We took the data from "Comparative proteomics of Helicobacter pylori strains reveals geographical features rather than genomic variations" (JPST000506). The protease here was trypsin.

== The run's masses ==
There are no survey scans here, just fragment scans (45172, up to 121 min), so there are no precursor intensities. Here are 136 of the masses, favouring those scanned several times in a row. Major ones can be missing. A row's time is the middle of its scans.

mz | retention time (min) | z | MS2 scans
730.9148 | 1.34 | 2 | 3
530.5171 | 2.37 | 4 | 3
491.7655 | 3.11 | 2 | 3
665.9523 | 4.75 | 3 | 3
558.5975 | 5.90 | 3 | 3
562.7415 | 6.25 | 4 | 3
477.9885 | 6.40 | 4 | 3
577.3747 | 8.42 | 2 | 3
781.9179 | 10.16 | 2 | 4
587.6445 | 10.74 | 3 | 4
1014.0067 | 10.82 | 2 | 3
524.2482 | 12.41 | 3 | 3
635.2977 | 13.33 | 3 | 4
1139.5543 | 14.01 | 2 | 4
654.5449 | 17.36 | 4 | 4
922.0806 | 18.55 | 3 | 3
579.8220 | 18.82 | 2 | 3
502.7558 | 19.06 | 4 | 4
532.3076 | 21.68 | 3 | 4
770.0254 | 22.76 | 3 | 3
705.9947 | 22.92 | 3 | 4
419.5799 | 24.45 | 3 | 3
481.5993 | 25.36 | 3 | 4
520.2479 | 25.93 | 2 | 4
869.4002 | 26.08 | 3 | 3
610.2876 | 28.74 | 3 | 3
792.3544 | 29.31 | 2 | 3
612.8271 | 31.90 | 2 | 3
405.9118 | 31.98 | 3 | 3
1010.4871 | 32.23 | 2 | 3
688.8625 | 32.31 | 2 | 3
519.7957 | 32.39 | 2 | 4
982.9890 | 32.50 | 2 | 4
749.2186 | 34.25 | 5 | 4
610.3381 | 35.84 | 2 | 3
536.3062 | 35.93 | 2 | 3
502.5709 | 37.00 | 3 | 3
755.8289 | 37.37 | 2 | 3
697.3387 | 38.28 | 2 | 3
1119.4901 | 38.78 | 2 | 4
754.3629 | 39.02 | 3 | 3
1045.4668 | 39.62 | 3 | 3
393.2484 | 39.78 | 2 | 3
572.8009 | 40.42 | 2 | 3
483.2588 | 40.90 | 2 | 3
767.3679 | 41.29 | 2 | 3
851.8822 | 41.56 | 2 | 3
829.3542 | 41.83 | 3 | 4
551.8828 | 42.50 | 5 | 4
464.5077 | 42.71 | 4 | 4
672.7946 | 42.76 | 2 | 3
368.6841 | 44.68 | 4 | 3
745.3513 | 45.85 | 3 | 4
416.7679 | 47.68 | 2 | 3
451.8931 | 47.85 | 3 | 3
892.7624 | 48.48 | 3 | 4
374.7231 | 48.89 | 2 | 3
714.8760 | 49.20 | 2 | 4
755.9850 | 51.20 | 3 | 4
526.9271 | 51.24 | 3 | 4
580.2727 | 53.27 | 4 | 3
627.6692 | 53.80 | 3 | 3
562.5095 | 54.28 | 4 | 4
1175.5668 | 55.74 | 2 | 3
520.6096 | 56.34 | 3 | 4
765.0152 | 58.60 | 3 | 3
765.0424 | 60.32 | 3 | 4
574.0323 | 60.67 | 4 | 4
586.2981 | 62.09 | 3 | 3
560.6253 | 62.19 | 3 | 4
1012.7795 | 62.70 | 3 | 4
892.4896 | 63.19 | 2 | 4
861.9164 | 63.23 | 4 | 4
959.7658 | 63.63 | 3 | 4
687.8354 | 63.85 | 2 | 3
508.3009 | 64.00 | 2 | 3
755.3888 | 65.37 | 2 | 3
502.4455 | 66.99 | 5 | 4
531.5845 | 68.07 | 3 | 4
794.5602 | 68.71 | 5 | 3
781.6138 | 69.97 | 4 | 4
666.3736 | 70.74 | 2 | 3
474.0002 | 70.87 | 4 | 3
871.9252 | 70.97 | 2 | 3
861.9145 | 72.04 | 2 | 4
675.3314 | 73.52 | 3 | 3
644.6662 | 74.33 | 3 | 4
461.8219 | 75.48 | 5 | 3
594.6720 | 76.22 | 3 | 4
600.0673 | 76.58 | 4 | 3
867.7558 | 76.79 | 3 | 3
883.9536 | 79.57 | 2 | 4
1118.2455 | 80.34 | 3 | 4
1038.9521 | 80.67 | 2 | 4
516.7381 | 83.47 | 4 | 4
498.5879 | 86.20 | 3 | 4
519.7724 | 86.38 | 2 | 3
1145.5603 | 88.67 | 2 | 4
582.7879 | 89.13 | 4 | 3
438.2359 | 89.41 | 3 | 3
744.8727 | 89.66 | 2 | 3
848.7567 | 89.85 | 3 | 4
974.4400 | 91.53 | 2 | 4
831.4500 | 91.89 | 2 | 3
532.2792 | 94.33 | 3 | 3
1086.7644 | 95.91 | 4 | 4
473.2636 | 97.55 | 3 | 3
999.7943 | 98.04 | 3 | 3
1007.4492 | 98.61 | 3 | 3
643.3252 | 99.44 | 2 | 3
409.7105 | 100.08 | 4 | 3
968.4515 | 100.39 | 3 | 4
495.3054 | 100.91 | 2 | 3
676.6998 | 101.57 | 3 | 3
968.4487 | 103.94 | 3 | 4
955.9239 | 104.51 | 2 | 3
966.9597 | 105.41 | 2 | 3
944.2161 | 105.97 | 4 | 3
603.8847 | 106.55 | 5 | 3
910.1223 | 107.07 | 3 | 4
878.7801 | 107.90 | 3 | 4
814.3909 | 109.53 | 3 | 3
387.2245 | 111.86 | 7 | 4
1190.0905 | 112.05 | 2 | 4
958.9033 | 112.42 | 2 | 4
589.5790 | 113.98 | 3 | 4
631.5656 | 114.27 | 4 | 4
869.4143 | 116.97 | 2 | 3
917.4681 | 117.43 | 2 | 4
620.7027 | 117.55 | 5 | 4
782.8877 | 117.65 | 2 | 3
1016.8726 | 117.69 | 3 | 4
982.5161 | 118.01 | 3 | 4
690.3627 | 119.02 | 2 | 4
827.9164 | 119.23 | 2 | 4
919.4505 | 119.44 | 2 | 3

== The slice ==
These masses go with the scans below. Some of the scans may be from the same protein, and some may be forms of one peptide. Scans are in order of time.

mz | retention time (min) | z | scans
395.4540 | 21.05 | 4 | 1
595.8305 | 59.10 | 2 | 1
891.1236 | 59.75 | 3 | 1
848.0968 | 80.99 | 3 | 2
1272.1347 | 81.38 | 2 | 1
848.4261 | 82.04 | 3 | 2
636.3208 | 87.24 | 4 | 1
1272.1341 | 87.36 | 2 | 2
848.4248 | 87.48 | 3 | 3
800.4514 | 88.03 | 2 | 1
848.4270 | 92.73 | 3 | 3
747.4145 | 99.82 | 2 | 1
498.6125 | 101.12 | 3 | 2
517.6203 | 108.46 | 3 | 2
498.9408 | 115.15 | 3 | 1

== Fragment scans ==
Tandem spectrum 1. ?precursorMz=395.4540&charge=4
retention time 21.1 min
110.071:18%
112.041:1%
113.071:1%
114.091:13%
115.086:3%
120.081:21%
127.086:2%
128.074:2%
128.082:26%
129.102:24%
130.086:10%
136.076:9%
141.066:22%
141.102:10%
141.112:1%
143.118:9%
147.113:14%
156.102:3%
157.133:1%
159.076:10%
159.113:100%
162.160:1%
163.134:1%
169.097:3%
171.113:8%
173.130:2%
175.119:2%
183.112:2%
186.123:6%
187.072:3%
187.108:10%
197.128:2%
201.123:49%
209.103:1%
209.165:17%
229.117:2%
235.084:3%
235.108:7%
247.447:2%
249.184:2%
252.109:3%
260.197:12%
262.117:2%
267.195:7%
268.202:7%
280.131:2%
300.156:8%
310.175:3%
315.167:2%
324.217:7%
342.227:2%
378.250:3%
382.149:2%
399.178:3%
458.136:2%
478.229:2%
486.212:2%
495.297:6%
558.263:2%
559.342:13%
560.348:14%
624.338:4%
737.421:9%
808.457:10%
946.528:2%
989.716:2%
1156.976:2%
Proposed sequence: SVADFNHALEK(cam)YK
Estimated confidence: leaning, 70%
Protein: Do family serine endopeptidase (RGC53_04820, A0AAP9ADB9), if the peptide is right
Ions assigned:
a2: 159.113
y1-H2O: 129.102
immonium F: 120.081
immonium H: 110.071
y1: 147.113
b2: 187.108
y6: 808.457
y1-NH3: 130.086
immonium Y: 136.076
y5: 737.421
y3: 495.297
y4: 624.338
FNH internal: 399.178
y2: 310.175
b2-H2O: 169.097
b9^2: 478.229

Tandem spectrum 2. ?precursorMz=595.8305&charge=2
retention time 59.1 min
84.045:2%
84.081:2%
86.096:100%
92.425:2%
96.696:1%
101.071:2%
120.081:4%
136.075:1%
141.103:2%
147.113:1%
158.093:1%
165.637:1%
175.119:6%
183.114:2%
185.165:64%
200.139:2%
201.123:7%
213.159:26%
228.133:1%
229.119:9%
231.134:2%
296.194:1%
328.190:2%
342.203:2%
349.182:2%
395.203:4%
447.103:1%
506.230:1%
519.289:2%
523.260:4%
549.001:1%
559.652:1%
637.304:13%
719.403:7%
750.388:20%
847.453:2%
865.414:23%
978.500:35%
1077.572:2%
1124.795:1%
Proposed sequence: LVLDLNQGYR
Estimated confidence: confident, 99%
Protein: Do family serine endopeptidase (RGC53_04820, A0AAP9ADB9)
Ions assigned:
immonium L/I: 86.096
a2: 185.165
y8: 978.500
b2: 213.159
y7: 865.414
y6: 750.388
y5: 637.304
LD internal: 229.119
LD-CO internal: 201.123
y1: 175.119
y4: 523.260
y3: 395.203
LDL internal: 342.203
LN-CO internal: 200.139
immonium Q-NH3: 84.045
y9: 1077.572
immonium Q: 101.071
y4-NH3: 506.230
y1-NH3: 158.093
immonium Y: 136.075
LN internal: 228.133

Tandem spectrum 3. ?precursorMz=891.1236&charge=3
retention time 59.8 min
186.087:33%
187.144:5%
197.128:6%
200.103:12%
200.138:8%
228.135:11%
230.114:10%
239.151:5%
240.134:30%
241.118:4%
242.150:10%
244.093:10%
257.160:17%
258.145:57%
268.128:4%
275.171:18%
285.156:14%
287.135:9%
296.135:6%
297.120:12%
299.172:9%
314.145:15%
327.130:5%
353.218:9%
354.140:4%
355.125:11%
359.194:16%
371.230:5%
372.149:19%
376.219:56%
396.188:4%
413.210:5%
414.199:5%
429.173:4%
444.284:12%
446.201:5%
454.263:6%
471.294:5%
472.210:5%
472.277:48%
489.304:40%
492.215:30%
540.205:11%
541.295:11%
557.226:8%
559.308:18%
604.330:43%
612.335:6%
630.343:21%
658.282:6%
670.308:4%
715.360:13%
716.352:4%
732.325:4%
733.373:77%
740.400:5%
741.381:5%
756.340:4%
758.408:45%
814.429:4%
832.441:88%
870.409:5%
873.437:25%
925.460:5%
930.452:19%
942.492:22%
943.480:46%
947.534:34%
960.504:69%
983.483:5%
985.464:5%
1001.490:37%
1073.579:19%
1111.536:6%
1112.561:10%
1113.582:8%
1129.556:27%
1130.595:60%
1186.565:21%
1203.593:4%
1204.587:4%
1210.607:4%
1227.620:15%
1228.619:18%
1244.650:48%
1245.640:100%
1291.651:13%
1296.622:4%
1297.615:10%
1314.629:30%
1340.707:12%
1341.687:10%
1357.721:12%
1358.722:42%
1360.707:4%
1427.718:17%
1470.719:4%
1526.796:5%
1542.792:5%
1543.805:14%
Proposed sequence: KETISAQN(deam)GAQGQLNGLQVEDLTQK
Estimated confidence: confident, 99%
Protein: Do family serine endopeptidase (RGC53_04820, A0AAP9ADB9)
Ions assigned:
y7: 832.441
y6: 733.373
y8: 960.504
y10: 1130.595
b2: 258.145
y3: 376.219
b4: 472.277
y11: 1244.650
y8-NH3: 943.480
b7: 758.408
y5: 604.330
y4: 489.304
b10: 1001.490
QG internal: 186.087
b2-H2O: 240.134
b13: 1314.629
b11: 1129.556
b8: 873.437
y8-H2O: 942.492
b12: 1186.565
b6: 630.343
AQN(deam)G internal: 372.149
b9: 930.452
y9: 1073.579
b5: 559.308
y11-NH3 isotope: 1228.619
y2: 275.171
y2-H2O: 257.160
b14: 1427.718
b3: 359.194
QGQ internal: 314.145
y11-NH3: 1227.620
LNG internal: 285.156
y6-H2O: 715.360
y12-NH3: 1340.707
a4: 444.284
AQ internal: 200.103
y12: 1357.721
LN internal: 228.135
b5-H2O: 541.295
QL internal: 242.150
b13-NH3: 1297.615
TQ internal: 230.114
QN(deam) internal: 244.093
GQL internal: 299.172
SAQ internal: 287.135
y10-NH3: 1113.582
LN-CO internal: 200.138
b11-H2O: 1111.536
b6-H2O: 612.335
b4-H2O: 454.263
b7-H2O: 740.400
b7-NH3: 741.381
b10-H2O: 983.483
y4-H2O: 471.294
b2-NH3: 241.118
y7-H2O: 814.429
y6-NH3: 716.352
b13-H2O: 1296.622

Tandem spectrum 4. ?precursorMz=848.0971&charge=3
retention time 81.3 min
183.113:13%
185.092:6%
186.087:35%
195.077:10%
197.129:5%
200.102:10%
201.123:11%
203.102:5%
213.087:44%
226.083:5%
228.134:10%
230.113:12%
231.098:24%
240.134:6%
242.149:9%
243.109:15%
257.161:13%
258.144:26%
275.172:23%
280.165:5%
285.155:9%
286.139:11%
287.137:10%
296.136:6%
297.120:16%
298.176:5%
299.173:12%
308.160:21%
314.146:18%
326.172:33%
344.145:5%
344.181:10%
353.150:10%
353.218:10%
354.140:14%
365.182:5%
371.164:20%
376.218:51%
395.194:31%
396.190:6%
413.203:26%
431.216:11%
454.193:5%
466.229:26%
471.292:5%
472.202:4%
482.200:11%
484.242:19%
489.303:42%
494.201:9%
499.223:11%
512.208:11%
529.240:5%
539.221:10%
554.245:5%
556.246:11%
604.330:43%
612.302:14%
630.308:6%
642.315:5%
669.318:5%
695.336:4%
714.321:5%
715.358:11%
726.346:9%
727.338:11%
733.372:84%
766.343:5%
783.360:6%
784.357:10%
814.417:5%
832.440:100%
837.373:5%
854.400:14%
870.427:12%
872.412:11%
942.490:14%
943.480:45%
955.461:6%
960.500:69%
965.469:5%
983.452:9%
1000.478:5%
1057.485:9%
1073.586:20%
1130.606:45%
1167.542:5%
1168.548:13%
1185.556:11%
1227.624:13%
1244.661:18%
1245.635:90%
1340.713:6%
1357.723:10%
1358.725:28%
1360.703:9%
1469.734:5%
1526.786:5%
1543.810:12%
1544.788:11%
Relative to scan 3, the neutral mass is about 129.08 Da lighter. The peaks in common include scan 3's y5, y6, y7, y8, y9, y10, y11 and y12. Moved by the same mass: that scan's b10 to 872.412 (b9 here), b11 to 1000.478 (b10 here), b12 to 1057.485 (b11 here), b13 to 1185.556 (b12 here).
Proposed sequence: ETISAQNGAQGQLNGLQVEDLTQK
Estimated confidence: confident, 99%
Protein: Do family serine endopeptidase (RGC53_04820, A0AAP9ADB9)
Ions assigned:
y7: 832.440
y6: 733.372
y8: 960.500
y3: 376.218
y8-NH3: 943.480
y10: 1130.606
b2-H2O: 213.087
y5: 604.330
y4: 489.303
QG internal: 186.087
b3-H2O: 326.172
y2-NH3: 258.144
b4-H2O: 413.203
b2: 231.098
y2: 275.172
y9: 1073.586
b5-H2O: 484.242
y11: 1244.661
AQN internal: 314.146
QN internal: 243.109
b6-H2O: 612.302
y8-H2O: 942.490
b9-H2O: 854.400
y2-H2O: 257.161
y11-NH3: 1227.624
IS-H2O internal: 183.113
TQ internal: 230.113
GQL internal: 299.173
IS internal: 201.123
b4: 431.216
y6-H2O: 715.358
b12: 1185.556
b9: 872.412
LN internal: 228.134
b3: 344.181
SAQ internal: 287.137
AQ internal: 200.102
y12: 1357.723
LNG internal: 285.155
QL internal: 242.149
b11: 1057.485
b10-NH3: 983.452
b7-H2O: 726.346
b8-H2O: 783.360
b6: 630.308
y12-NH3: 1340.713
b10: 1000.478
a2: 203.102
b12-H2O: 1167.542
VED internal: 344.145
y4-H2O: 471.292
QVED internal: 472.202

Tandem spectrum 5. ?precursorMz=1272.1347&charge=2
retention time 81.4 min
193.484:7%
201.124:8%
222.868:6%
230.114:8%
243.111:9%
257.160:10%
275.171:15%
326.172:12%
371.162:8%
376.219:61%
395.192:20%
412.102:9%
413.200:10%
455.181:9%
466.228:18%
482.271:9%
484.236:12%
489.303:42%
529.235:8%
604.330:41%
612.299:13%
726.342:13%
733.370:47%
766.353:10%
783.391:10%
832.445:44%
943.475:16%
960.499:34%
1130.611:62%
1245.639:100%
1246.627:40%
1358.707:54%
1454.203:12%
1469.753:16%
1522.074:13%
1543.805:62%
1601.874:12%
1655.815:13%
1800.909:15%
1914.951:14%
Compared with scan 4, this peptide measures about 0.99 Da heavier. The peaks in common include that scan's y2, y3, y4, y5, y6, y7, y8 and y10. Moved by the same mass: scan 4's y11 to 1245.639, y12 to 1358.707.
Proposed sequence: ETISAQNGAQGQLN(deam)GLQVEDLTQK
Estimated confidence: fairly confident, 90%
Protein: Do family serine endopeptidase (RGC53_04820, A0AAP9ADB9)
Ions assigned:
y11: 1245.639
y14: 1543.805
y10: 1130.611
y3: 376.219
y12: 1358.707
y6: 733.370
y7: 832.445
y4: 489.303
y5: 604.330
y8: 960.499
y8-NH3: 943.475
y13-NH3: 1469.753
y2: 275.171
b6-H2O: 612.299
b7-H2O: 726.342
b5-H2O: 484.236
b3-H2O: 326.172
b4-H2O: 413.200
y2-H2O: 257.160
QN internal: 243.111
IS internal: 201.124
TQ internal: 230.114

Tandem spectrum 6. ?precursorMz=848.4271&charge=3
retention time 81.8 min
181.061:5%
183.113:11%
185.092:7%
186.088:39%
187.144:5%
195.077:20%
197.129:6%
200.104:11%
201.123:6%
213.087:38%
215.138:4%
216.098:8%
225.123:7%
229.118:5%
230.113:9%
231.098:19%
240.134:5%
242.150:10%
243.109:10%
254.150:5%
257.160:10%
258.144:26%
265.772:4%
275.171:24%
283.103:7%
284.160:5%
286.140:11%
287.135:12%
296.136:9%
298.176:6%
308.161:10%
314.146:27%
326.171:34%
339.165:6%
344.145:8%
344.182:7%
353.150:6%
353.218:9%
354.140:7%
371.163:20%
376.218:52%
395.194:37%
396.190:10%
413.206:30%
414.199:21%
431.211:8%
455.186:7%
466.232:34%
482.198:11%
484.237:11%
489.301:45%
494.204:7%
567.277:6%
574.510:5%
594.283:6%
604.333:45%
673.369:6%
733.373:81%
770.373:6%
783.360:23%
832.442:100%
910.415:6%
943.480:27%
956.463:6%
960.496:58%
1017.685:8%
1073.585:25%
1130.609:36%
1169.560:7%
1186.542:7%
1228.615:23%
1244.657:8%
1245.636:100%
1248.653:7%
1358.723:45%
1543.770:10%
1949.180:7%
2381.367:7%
The same neutral mass as scan 5, in a different charge state and at about the same time. Shared peaks include scan 5's y4, y5, y6, y7, y8, y10, y11 and y12.
Proposed sequence: ETISAQNGAQGQLN(deam)GLQVEDLTQK
Estimated confidence: confident, 99%
Protein: Do family serine endopeptidase (RGC53_04820, A0AAP9ADB9)
Ions assigned:
y7: 832.442
y11: 1245.636
y6: 733.373
y8: 960.496
y3: 376.218
y12: 1358.723
y4: 489.301
y5: 604.333
QG internal: 186.088
b2-H2O: 213.087
y10: 1130.609
b3-H2O: 326.171
b4-H2O: 413.206
y8-NH3: 943.480
AQN internal: 314.146
y2-NH3: 258.144
y9: 1073.585
y2: 275.171
b8-H2O: 783.360
y11-NH3: 1228.615
GQLN(deam) internal: 414.199
b2: 231.098
SAQ internal: 287.135
LN(deam)G internal: 286.140
b5-H2O: 484.237
AQ internal: 200.104
IS-H2O internal: 183.113
QL internal: 242.150
QN internal: 243.109
y2-H2O: 257.160
TQ internal: 230.113
VED internal: 344.145
b4: 431.211
b3: 344.182
TI-H2O internal: 197.129
IS internal: 201.123
TI-CO internal: 187.144
LN(deam) internal: 229.118
TI internal: 215.138

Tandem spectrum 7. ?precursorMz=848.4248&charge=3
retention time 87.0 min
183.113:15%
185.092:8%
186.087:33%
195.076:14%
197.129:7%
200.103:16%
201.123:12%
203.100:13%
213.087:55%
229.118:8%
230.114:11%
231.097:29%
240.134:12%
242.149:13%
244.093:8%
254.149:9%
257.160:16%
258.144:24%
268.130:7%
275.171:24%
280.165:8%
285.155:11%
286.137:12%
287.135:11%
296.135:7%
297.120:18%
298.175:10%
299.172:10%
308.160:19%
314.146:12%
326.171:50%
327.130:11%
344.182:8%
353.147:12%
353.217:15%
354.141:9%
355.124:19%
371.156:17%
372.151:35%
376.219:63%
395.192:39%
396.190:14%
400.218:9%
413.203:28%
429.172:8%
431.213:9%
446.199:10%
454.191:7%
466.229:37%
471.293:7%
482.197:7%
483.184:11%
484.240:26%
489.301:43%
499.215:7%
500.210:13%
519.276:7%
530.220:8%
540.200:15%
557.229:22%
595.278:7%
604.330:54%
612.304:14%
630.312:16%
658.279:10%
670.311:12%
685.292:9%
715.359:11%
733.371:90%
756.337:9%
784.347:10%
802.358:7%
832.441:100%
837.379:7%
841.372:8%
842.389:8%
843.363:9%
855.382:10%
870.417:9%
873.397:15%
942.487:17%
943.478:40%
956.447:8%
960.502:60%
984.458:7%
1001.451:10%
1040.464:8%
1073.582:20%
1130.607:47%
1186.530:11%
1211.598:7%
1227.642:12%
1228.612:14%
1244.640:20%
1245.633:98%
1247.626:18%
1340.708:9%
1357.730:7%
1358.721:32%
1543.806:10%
The same neutral mass as scan 5, in a different charge state, but 6 min later. A modification may sit on another residue here, which would move the fragments between the two sites. Recurring here: that scan's y2, y3, y4, y5, y6, y7, y8 and y10.
Proposed sequence: ETISAQN(deam)GAQGQLNGLQVEDLTQK
Estimated confidence: fairly confident, 95%
Protein: Do family serine endopeptidase (RGC53_04820, A0AAP9ADB9)
Ions assigned:
y7: 832.441
y6: 733.371
y3: 376.219
y8: 960.502
b2-H2O: 213.087
y5: 604.330
b3-H2O: 326.171
y10: 1130.607
y4: 489.301
y8-NH3: 943.478
AQN(deam)G internal: 372.151
QG internal: 186.087
b2: 231.097
b4-H2O: 413.203
b5-H2O: 484.240
y2: 275.171
y2-NH3: 258.144
y11: 1244.640
y9: 1073.582
y8-H2O: 942.487
y2-H2O: 257.160
AQ internal: 200.103
b6: 630.312
IS-H2O internal: 183.113
b9: 873.397
b6-H2O: 612.304
QL internal: 242.149
a2: 203.100
IS internal: 201.123
QGQ internal: 314.146
y6-H2O: 715.359
TQ internal: 230.114
LNG internal: 285.155
b12: 1186.530
SAQ internal: 287.135
GQL internal: 299.172
b9-H2O: 855.382
b10: 1001.451
b8-H2O: 784.347
b4: 431.213
ISAQ internal: 400.218
y12-NH3: 1340.708
VE internal: 229.118
QN(deam) internal: 244.093
b3: 344.182
b11-H2O: 1040.464
y4-H2O: 471.293
y12: 1357.730
b8: 802.358

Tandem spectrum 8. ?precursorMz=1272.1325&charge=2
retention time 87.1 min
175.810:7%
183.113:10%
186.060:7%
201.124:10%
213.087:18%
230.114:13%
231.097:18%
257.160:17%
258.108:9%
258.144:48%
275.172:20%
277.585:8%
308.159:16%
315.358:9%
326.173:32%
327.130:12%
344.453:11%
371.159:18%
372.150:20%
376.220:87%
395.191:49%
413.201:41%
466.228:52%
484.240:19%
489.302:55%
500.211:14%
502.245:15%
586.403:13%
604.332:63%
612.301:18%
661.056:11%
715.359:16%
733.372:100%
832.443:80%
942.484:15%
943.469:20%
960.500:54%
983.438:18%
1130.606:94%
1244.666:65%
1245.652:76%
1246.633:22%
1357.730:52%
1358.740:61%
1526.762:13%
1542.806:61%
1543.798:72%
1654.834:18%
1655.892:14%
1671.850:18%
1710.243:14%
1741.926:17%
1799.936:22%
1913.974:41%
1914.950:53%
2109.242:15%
The same neutral mass as scan 7, at another charge and at about the same time. A modification may sit on another residue here, which would move the fragments between the two sites. Shared peaks include that scan's y2, y3, y4, y5, y6, y7, y8 and y10.
Proposed sequence: ETISAQNGAQGQLN(deam)GLQVEDLTQK
Estimated confidence: fairly confident, 85%
Other possibilities: ETISAQNGAQGQ(deam)LNGLQVEDLTQK (doubtful, 5%)
Protein: Do family serine endopeptidase (RGC53_04820, A0AAP9ADB9)
Ions assigned, assuming the first:
y6: 733.372
y10: 1130.606
y3: 376.220
y7: 832.443
y11: 1245.652
y14: 1543.798
y5: 604.332
y4: 489.302
y8: 960.500
y2-NH3: 258.144
b4-H2O: 413.201
y18: 1913.974
b3-H2O: 326.173
y17: 1799.936
y2: 275.172
y8-NH3: 943.469
b5-H2O: 484.240
y15-NH3: 1654.834
y15: 1671.850
b6-H2O: 612.301
b10-NH3: 983.438
b2: 231.097
b2-H2O: 213.087
y2-H2O: 257.160
y6-H2O: 715.359
b5: 502.245
y8-H2O: 942.484
y14-NH3: 1526.762
TQ internal: 230.114
IS internal: 201.124
IS-H2O internal: 183.113

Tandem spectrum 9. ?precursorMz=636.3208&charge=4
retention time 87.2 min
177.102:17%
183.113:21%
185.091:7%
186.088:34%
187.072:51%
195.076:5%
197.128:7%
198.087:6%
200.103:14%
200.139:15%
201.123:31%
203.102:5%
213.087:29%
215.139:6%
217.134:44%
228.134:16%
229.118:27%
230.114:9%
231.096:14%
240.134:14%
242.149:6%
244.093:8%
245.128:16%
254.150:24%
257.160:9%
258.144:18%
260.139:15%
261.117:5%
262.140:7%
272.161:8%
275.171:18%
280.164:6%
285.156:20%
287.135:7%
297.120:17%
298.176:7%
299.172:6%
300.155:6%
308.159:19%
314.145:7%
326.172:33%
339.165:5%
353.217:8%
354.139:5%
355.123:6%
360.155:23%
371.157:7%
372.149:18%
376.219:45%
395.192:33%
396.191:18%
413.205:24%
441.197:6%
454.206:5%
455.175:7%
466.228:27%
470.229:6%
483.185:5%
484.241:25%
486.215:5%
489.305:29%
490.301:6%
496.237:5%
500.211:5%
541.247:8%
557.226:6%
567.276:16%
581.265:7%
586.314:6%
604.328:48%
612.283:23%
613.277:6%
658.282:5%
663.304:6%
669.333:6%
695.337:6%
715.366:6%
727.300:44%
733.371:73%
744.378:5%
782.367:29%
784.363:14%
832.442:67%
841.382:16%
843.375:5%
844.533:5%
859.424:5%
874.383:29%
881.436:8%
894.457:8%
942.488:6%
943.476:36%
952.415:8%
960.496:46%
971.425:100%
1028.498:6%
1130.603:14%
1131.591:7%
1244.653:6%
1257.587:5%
Same neutral mass as scan 4, at another charge, but 6 min later. Shared peaks include that scan's y3, y4, y5, y6, y7, y8, y10 and y11.
Proposed sequence: ETISAQNGAQGQLNGLQVEDLTQK
Estimated confidence: fairly confident, 90%
Protein: Do family serine endopeptidase (RGC53_04820, A0AAP9ADB9)
Ions assigned:
y6: 733.371
y7: 832.442
y5: 604.328
y8: 960.496
y3: 376.219
y8-NH3: 943.476
b3-H2O: 326.172
b2-H2O: 213.087
y4: 489.305
b5-H2O: 484.241
ISA-H2O internal: 254.150
b4-H2O: 413.205
LNG internal: 285.156
y2: 275.171
y2-NH3: 258.144
y10: 1130.603
b2: 231.096
y2-H2O: 257.160
ISA internal: 272.161
SAQ internal: 287.135
AQN internal: 314.145
y6-H2O: 715.366
b6-NH3: 613.277
y8-H2O: 942.488
GQL internal: 299.172
y5-H2O: 586.314
y11: 1244.653
a2: 203.102
Probable co-eluting peptide: EGIPFDASC(cam)FK [z=2] - b2 187.072, b3 300.155, y4 541.247, y5 612.283, y8 971.425

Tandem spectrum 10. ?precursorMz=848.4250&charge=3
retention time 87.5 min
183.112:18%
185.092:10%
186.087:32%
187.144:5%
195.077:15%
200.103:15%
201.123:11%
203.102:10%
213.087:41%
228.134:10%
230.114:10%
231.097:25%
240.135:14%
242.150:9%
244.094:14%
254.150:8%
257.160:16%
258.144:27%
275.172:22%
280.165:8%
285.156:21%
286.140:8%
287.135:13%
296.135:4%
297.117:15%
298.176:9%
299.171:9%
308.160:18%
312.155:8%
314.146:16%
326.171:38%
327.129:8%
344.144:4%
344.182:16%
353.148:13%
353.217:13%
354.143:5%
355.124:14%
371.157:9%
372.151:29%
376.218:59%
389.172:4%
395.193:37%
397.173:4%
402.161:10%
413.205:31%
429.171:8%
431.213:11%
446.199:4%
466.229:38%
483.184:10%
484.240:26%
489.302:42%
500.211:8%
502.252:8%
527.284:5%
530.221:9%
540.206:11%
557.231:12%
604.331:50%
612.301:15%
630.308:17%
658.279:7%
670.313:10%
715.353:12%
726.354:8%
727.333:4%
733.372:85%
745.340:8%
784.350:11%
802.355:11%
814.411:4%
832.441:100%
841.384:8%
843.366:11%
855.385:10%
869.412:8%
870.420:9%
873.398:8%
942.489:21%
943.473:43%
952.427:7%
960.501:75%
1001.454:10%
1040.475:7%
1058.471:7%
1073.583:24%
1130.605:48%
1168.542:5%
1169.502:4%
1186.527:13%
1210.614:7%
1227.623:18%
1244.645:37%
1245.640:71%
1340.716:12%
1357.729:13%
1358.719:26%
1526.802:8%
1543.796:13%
The same precursor as scan 7. Recurring here: scan 7's y5, y6, y7, y8, y9, y10, y11 and y12.
Proposed sequence: ETISAQN(deam)GAQGQLNGLQVEDLTQK
Estimated confidence: confident, 98%
Protein: Do family serine endopeptidase (RGC53_04820, A0AAP9ADB9)
Ions assigned:
y7: 832.441
y6: 733.372
y8: 960.501
y3: 376.218
y5: 604.331
y10: 1130.605
y8-NH3: 943.473
y4: 489.302
b2-H2O: 213.087
b3-H2O: 326.171
y11: 1244.645
QG internal: 186.087
b4-H2O: 413.205
AQN(deam)G internal: 372.151
y2-NH3: 258.144
b5-H2O: 484.240
b2: 231.097
y9: 1073.583
y2: 275.172
LNG internal: 285.156
y8-H2O: 942.489
IS-H2O internal: 183.112
y11-NH3: 1227.623
b6: 630.308
y2-H2O: 257.160
b3: 344.182
QGQ internal: 314.146
AQ internal: 200.103
b6-H2O: 612.301
QN(deam) internal: 244.094
b12: 1186.527
SAQ internal: 287.135
y12: 1357.729
y12-NH3: 1340.716
b4: 431.213
b8: 802.355
IS internal: 201.123
b8-H2O: 784.350
TQ internal: 230.114
SAQN(deam) internal: 402.161
LN internal: 228.134
a2: 203.102
b10: 1001.454
b9-H2O: 855.385
GQL internal: 299.171
QL internal: 242.150
b7: 745.340
b5: 502.252
b9: 873.398
b11-H2O: 1040.475
b11: 1058.471
b7-H2O: 727.333
b12-NH3: 1169.502
VED internal: 344.144

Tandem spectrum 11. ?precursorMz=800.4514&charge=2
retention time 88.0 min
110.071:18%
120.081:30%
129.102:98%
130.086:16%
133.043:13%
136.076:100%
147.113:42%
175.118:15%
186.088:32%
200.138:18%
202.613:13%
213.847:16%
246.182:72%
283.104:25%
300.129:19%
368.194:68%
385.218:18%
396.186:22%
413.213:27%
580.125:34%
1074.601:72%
Proposed sequence: QGNIITKIEEVEVK
Estimated confidence: fairly confident, 90%
Protein: Do family serine endopeptidase (RGC53_04820, A0AAP9ADB9)
Ions assigned:
y1-H2O: 129.102
y2: 246.182
y9: 1074.601
y1: 147.113
b2: 186.088
b4: 413.213
b3-NH3: 283.104
b4-NH3: 396.186
b3: 300.129
a4: 385.218
y1-NH3: 130.086

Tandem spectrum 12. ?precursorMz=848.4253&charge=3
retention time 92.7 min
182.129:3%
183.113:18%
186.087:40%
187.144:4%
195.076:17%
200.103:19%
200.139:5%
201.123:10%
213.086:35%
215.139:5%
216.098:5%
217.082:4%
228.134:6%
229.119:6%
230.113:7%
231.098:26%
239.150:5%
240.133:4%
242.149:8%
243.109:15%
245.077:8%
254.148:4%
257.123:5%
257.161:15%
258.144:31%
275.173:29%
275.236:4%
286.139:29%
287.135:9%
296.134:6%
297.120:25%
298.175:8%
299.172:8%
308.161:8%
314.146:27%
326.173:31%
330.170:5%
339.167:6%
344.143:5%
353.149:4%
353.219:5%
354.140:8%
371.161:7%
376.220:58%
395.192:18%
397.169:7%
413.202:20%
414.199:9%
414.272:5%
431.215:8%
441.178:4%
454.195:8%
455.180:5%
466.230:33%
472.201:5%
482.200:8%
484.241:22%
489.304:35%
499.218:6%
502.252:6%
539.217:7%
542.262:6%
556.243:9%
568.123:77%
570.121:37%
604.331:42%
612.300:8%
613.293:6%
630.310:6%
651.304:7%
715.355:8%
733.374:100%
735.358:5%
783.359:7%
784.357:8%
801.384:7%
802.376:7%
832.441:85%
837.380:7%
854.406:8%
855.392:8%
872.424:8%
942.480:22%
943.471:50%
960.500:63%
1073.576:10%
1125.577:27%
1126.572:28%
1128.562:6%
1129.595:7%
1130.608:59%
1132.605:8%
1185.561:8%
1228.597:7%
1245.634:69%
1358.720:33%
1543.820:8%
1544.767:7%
Same neutral mass as scan 5, at another charge, but 11 min later. Shared peaks include that scan's y4, y5, y6, y7, y8, y10, y11 and y12.
Proposed sequence: ETISAQNGAQGQLN(deam)GLQVEDLTQK
Estimated confidence: confident, 99%
Protein: Do family serine endopeptidase (RGC53_04820, A0AAP9ADB9)
Ions assigned:
y6: 733.374
y7: 832.441
y11: 1245.634
y8: 960.500
y10: 1130.608
y3: 376.220
y8-NH3: 943.471
y5: 604.331
QG internal: 186.087
y4: 489.304
b2-H2O: 213.086
y12: 1358.720
b3-H2O: 326.173
y2-NH3: 258.144
LN(deam)G internal: 286.139
y2: 275.173
AQN internal: 314.146
b2: 231.098
y8-H2O: 942.480
b5-H2O: 484.241
b4-H2O: 413.202
AQ internal: 200.103
IS-H2O internal: 183.113
QN internal: 243.109
y2-H2O: 257.161
y9: 1073.576
IS internal: 201.123
GQLN(deam) internal: 414.199
SAQ internal: 287.135
b8-NH3: 784.357
b12: 1185.561
b9-H2O: 854.406
b4: 431.215
y6-H2O: 715.355
b9: 872.424
ED internal: 245.077
b6-H2O: 612.300
b9-NH3: 855.392
QL internal: 242.149
GQL internal: 299.172
y11-NH3: 1228.597
b8-H2O: 783.359
b8: 801.384
TQ internal: 230.113
QV internal: 228.134
LN(deam) internal: 229.119
b6: 630.310
b5: 502.252
GAQ internal: 257.123
VED internal: 344.143
TI internal: 215.139
QV-CO internal: 200.139
TI-CO internal: 187.144
ED-CO internal: 217.082

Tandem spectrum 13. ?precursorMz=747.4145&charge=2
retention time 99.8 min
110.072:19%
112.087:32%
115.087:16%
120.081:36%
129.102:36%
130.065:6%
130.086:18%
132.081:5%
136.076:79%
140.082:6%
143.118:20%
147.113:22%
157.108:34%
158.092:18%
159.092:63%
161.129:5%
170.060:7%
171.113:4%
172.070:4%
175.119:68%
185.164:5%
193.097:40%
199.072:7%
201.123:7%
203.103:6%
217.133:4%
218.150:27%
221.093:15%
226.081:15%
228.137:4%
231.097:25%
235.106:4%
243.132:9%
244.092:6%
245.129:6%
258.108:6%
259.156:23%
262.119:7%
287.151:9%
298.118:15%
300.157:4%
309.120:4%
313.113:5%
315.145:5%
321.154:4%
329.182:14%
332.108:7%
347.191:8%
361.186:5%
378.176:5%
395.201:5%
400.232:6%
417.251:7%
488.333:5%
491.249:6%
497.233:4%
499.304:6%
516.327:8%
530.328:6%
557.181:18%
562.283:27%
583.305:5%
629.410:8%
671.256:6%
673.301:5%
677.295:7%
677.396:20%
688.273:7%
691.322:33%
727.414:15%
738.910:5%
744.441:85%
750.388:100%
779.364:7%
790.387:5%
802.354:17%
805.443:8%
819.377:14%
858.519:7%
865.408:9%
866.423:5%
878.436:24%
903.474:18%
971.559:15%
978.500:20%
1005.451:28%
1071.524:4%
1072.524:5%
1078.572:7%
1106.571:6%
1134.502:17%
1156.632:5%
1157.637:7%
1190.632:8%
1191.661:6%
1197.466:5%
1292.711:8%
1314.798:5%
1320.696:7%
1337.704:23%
Relative to scan 2, the neutral mass is about 303.17 Da heavier. Shared peaks include that scan's y1, y3, y6, y7 and y8. Shifted by that mass: scan 2's b2 to 516.327 (b4 here).
Proposed sequence: RFLVLDLNQGYR
Estimated confidence: confident, 99%
Protein: Do family serine endopeptidase (RGC53_04820, A0AAP9ADB9)
Ions assigned:
y6: 750.388
b6: 744.441
immonium Y: 136.076
y1: 175.119
immonium F: 120.081
y1-H2O: 157.108
immonium R-NH3: 112.087
y11: 1337.704
y8: 978.500
y1-NH3: 158.092
b8: 971.559
b6-NH3: 727.414
b2-NH3: 287.151
y7: 865.408
b4: 516.327
y10: 1190.632
b5: 629.410
y11-NH3: 1320.696
b3: 417.251
b10 isotope: 1157.637
b3-NH3: 400.232
b4-NH3: 499.304
p-NH3^2: 738.910
y3: 395.201
y3-NH3: 378.176
a4: 488.333
b10: 1156.632
y2-NH3: 321.154

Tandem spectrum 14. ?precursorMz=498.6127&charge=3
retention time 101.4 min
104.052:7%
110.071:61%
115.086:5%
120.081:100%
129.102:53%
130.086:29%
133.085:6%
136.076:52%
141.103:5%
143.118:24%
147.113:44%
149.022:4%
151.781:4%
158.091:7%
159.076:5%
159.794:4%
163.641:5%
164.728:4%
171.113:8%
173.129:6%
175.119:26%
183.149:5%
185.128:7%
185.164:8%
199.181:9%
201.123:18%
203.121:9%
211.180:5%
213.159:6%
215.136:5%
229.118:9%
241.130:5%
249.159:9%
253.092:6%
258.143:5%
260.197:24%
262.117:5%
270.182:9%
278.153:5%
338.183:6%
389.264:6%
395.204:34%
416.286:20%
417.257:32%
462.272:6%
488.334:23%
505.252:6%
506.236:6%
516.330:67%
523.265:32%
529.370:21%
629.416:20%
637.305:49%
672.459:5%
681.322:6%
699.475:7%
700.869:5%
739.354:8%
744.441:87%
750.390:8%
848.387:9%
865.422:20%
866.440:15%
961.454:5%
The same neutral mass as scan 13, in a different charge state, but 2 min later. Shared peaks include scan 13's b3, b4, b5, b6, y1, y3, y6 and y7.
Proposed sequence: RFLVLDLNQGYR
Estimated confidence: confident, 99%
Protein: Do family serine endopeptidase (RGC53_04820, A0AAP9ADB9)
Ions assigned:
immonium F: 120.081
b6: 744.441
b4: 516.330
immonium Y: 136.076
y5: 637.305
y3: 395.204
y4: 523.265
b3: 417.257
y1: 175.119
a4: 488.334
y7: 865.422
b5: 629.416
LD-CO internal: 201.123
LD internal: 229.118
y7-NH3: 848.387
y6: 750.390
LV-CO internal: 185.164
y1-NH3: 158.091
y4-NH3: 506.236
y2: 338.183
y4-H2O: 505.252
a3: 389.264
LV internal: 213.159

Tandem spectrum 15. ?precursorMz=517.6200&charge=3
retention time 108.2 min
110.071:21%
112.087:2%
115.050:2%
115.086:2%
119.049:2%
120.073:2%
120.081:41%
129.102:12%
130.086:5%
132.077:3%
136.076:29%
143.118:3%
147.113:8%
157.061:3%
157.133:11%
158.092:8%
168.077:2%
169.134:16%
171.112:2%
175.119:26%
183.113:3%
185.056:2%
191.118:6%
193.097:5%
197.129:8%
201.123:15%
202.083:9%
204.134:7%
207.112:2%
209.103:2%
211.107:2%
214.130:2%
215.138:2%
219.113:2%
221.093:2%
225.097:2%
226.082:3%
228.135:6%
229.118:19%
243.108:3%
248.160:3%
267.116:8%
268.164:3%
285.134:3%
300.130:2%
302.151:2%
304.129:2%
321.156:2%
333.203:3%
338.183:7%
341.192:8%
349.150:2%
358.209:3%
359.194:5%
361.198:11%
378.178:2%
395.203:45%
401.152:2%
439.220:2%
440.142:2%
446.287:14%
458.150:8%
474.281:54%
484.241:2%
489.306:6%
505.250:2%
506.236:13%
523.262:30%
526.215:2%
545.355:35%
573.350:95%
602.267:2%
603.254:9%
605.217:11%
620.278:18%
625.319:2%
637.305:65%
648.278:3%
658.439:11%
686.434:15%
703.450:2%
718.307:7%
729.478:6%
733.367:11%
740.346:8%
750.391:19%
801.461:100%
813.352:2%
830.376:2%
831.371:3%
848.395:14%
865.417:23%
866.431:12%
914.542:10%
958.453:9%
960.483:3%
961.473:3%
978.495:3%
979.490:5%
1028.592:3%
Compared with scan 14, the neutral mass is about 57.02 Da heavier. The peaks in common include that scan's y1, y2, y3, y4, y5, y6 and y7. Shifted by that mass: scan 14's b3 to 474.281, b4 to 573.350, b5 to 686.434, b6 to 801.461.
Proposed sequence: (cam)-RFLVLDLNQGYR
Estimated confidence: fairly confident, 85%
Protein: Do family serine endopeptidase (RGC53_04820, A0AAP9ADB9)
Ions assigned:
b6: 801.461
b4: 573.350
y5: 637.305
b3: 474.281
y3: 395.203
immonium F: 120.081
a4: 545.355
y4: 523.262
immonium Y: 136.076
y1: 175.119
y7: 865.417
LD internal: 229.118
y6: 750.391
y5-NH3: 620.278
LD-CO internal: 201.123
b5: 686.434
y7-NH3: 848.395
a3: 446.287
y4-NH3: 506.236
a5: 658.439
b2: 361.198
y6-NH3: 733.367
b7: 914.542
y1-NH3: 158.092
y2: 338.183
LN internal: 228.135
GY-CO internal: 193.097
y8: 978.495
NQ internal: 243.108
y8-NH3: 961.473
y8-H2O: 960.483
b8: 1028.592
a2: 333.203
y3-NH3: 378.178
immonium R-NH3: 112.087
y2-NH3: 321.156
y4-H2O: 505.250
b1: 214.130
QGY internal: 349.150
NQG internal: 300.130
GY internal: 221.093

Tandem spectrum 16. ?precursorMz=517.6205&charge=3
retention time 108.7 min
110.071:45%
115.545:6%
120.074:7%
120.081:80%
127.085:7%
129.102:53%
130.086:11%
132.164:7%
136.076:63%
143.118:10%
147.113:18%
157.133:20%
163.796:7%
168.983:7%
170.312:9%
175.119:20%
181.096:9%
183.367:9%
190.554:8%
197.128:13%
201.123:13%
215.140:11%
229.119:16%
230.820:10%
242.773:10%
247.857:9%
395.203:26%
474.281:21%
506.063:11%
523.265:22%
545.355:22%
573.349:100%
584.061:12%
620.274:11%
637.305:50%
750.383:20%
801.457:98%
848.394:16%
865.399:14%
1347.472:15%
The same precursor as scan 15. Shared peaks include that scan's b4, b6, y1, y3, y4, y5, y6 and y7.
Proposed sequence: (cam)-RFLVLDLNQGYR
Estimated confidence: leaning, 70%
Protein: Do family serine endopeptidase (RGC53_04820, A0AAP9ADB9), if the peptide is right
Ions assigned:
b4: 573.349
b6: 801.457
immonium F: 120.081
immonium Y: 136.076
y5: 637.305
y3: 395.203
y4: 523.265
a4: 545.355
b3: 474.281
y1: 175.119
y6: 750.383
LD internal: 229.119
y7-NH3: 848.394
y7: 865.399
LD-CO internal: 201.123
y5-NH3: 620.274

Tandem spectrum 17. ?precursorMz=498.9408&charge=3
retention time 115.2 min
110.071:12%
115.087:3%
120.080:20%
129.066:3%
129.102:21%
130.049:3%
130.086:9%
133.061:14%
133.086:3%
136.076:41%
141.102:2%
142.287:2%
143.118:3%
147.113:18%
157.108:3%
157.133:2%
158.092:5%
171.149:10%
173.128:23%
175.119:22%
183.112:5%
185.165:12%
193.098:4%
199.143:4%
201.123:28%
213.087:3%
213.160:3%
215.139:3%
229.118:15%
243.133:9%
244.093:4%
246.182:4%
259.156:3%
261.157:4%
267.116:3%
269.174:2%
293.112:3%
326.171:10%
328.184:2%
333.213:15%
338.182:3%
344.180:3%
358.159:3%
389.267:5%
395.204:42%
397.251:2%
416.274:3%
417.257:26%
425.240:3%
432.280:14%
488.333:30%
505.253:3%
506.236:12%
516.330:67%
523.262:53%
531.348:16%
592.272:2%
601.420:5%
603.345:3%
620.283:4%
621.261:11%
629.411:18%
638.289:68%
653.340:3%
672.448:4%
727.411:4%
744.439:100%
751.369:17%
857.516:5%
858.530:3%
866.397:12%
Compared with scan 14, this peptide measures about 0.98 Da heavier. The peaks in common include scan 14's b3, b4, b5, b6, y1, y2, y3 and y4. Shifted by that mass: scan 14's y5 to 638.289, y6 to 751.369, y7 to 866.397.
Proposed sequence: RFLVLDLN(deam)QGYR
Estimated confidence: confident, 99%
Protein: Do family serine endopeptidase (RGC53_04820, A0AAP9ADB9)
Ions assigned:
b6: 744.439
y5: 638.289
b4: 516.330
y4: 523.262
y3: 395.204
immonium Y: 136.076
a4: 488.333
LD-CO internal: 201.123
b3: 417.257
y1: 175.119
immonium F: 120.080
b5: 629.411
y6: 751.369
LD internal: 229.118
LV-CO internal: 185.165
y4-NH3: 506.236
y7: 866.397
y5-NH3: 621.261
y1-NH3: 158.092
b7: 857.516
a3: 389.267
a5: 601.420
b6-NH3: 727.411
N(deam)Q internal: 244.093
FL internal: 261.157
y1-H2O: 157.108
LV internal: 213.160
y2: 338.182
y4-H2O: 505.253
VLD internal: 328.184

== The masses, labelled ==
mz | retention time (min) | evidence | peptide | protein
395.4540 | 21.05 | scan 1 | SVADFNHALEK(cam)YK (uncertain) | Do family serine endopeptidase (A0AAP9ADB9), if the peptide is right
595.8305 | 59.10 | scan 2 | LVLDLNQGYR | Do family serine endopeptidase (A0AAP9ADB9)
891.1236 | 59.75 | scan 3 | KETISAQN(deam)GAQGQLNGLQVEDLTQK | Do family serine endopeptidase (A0AAP9ADB9)
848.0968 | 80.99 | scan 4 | ETISAQNGAQGQLNGLQVEDLTQK | Do family serine endopeptidase (A0AAP9ADB9)
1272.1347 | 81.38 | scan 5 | ETISAQNGAQGQLN(deam)GLQVEDLTQK | Do family serine endopeptidase (A0AAP9ADB9)
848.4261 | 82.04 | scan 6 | ETISAQNGAQGQLN(deam)GLQVEDLTQK | Do family serine endopeptidase (A0AAP9ADB9)
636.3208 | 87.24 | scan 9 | ETISAQNGAQGQLNGLQVEDLTQK | Do family serine endopeptidase (A0AAP9ADB9)
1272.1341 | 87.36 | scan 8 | ETISAQNGAQGQLN(deam)GLQVEDLTQK (site uncertain) | Do family serine endopeptidase (A0AAP9ADB9)
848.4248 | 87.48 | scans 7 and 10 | ETISAQN(deam)GAQGQLNGLQVEDLTQK | Do family serine endopeptidase (A0AAP9ADB9)
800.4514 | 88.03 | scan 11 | QGNIITKIEEVEVK | Do family serine endopeptidase (A0AAP9ADB9)
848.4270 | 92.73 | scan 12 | ETISAQNGAQGQLN(deam)GLQVEDLTQK | Do family serine endopeptidase (A0AAP9ADB9)
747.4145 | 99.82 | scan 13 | RFLVLDLNQGYR | Do family serine endopeptidase (A0AAP9ADB9)
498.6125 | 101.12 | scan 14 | RFLVLDLNQGYR | Do family serine endopeptidase (A0AAP9ADB9)
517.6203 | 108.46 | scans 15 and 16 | (cam)-RFLVLDLNQGYR | Do family serine endopeptidase (A0AAP9ADB9)
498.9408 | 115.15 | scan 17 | RFLVLDLN(deam)QGYR | Do family serine endopeptidase (A0AAP9ADB9)

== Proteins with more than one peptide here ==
- Scans 2, 3, 4, 5, 6, 7, 8, 9, 10, 11, 12, 13, 14, 15 and 17: 5 peptides of Do family serine endopeptidase (RGC53_04820, A0AAP9ADB9). These scans cover residues 373-397, 429-442 and 460-471 of its 476 residues. Scans 1 and 16 may belong here too.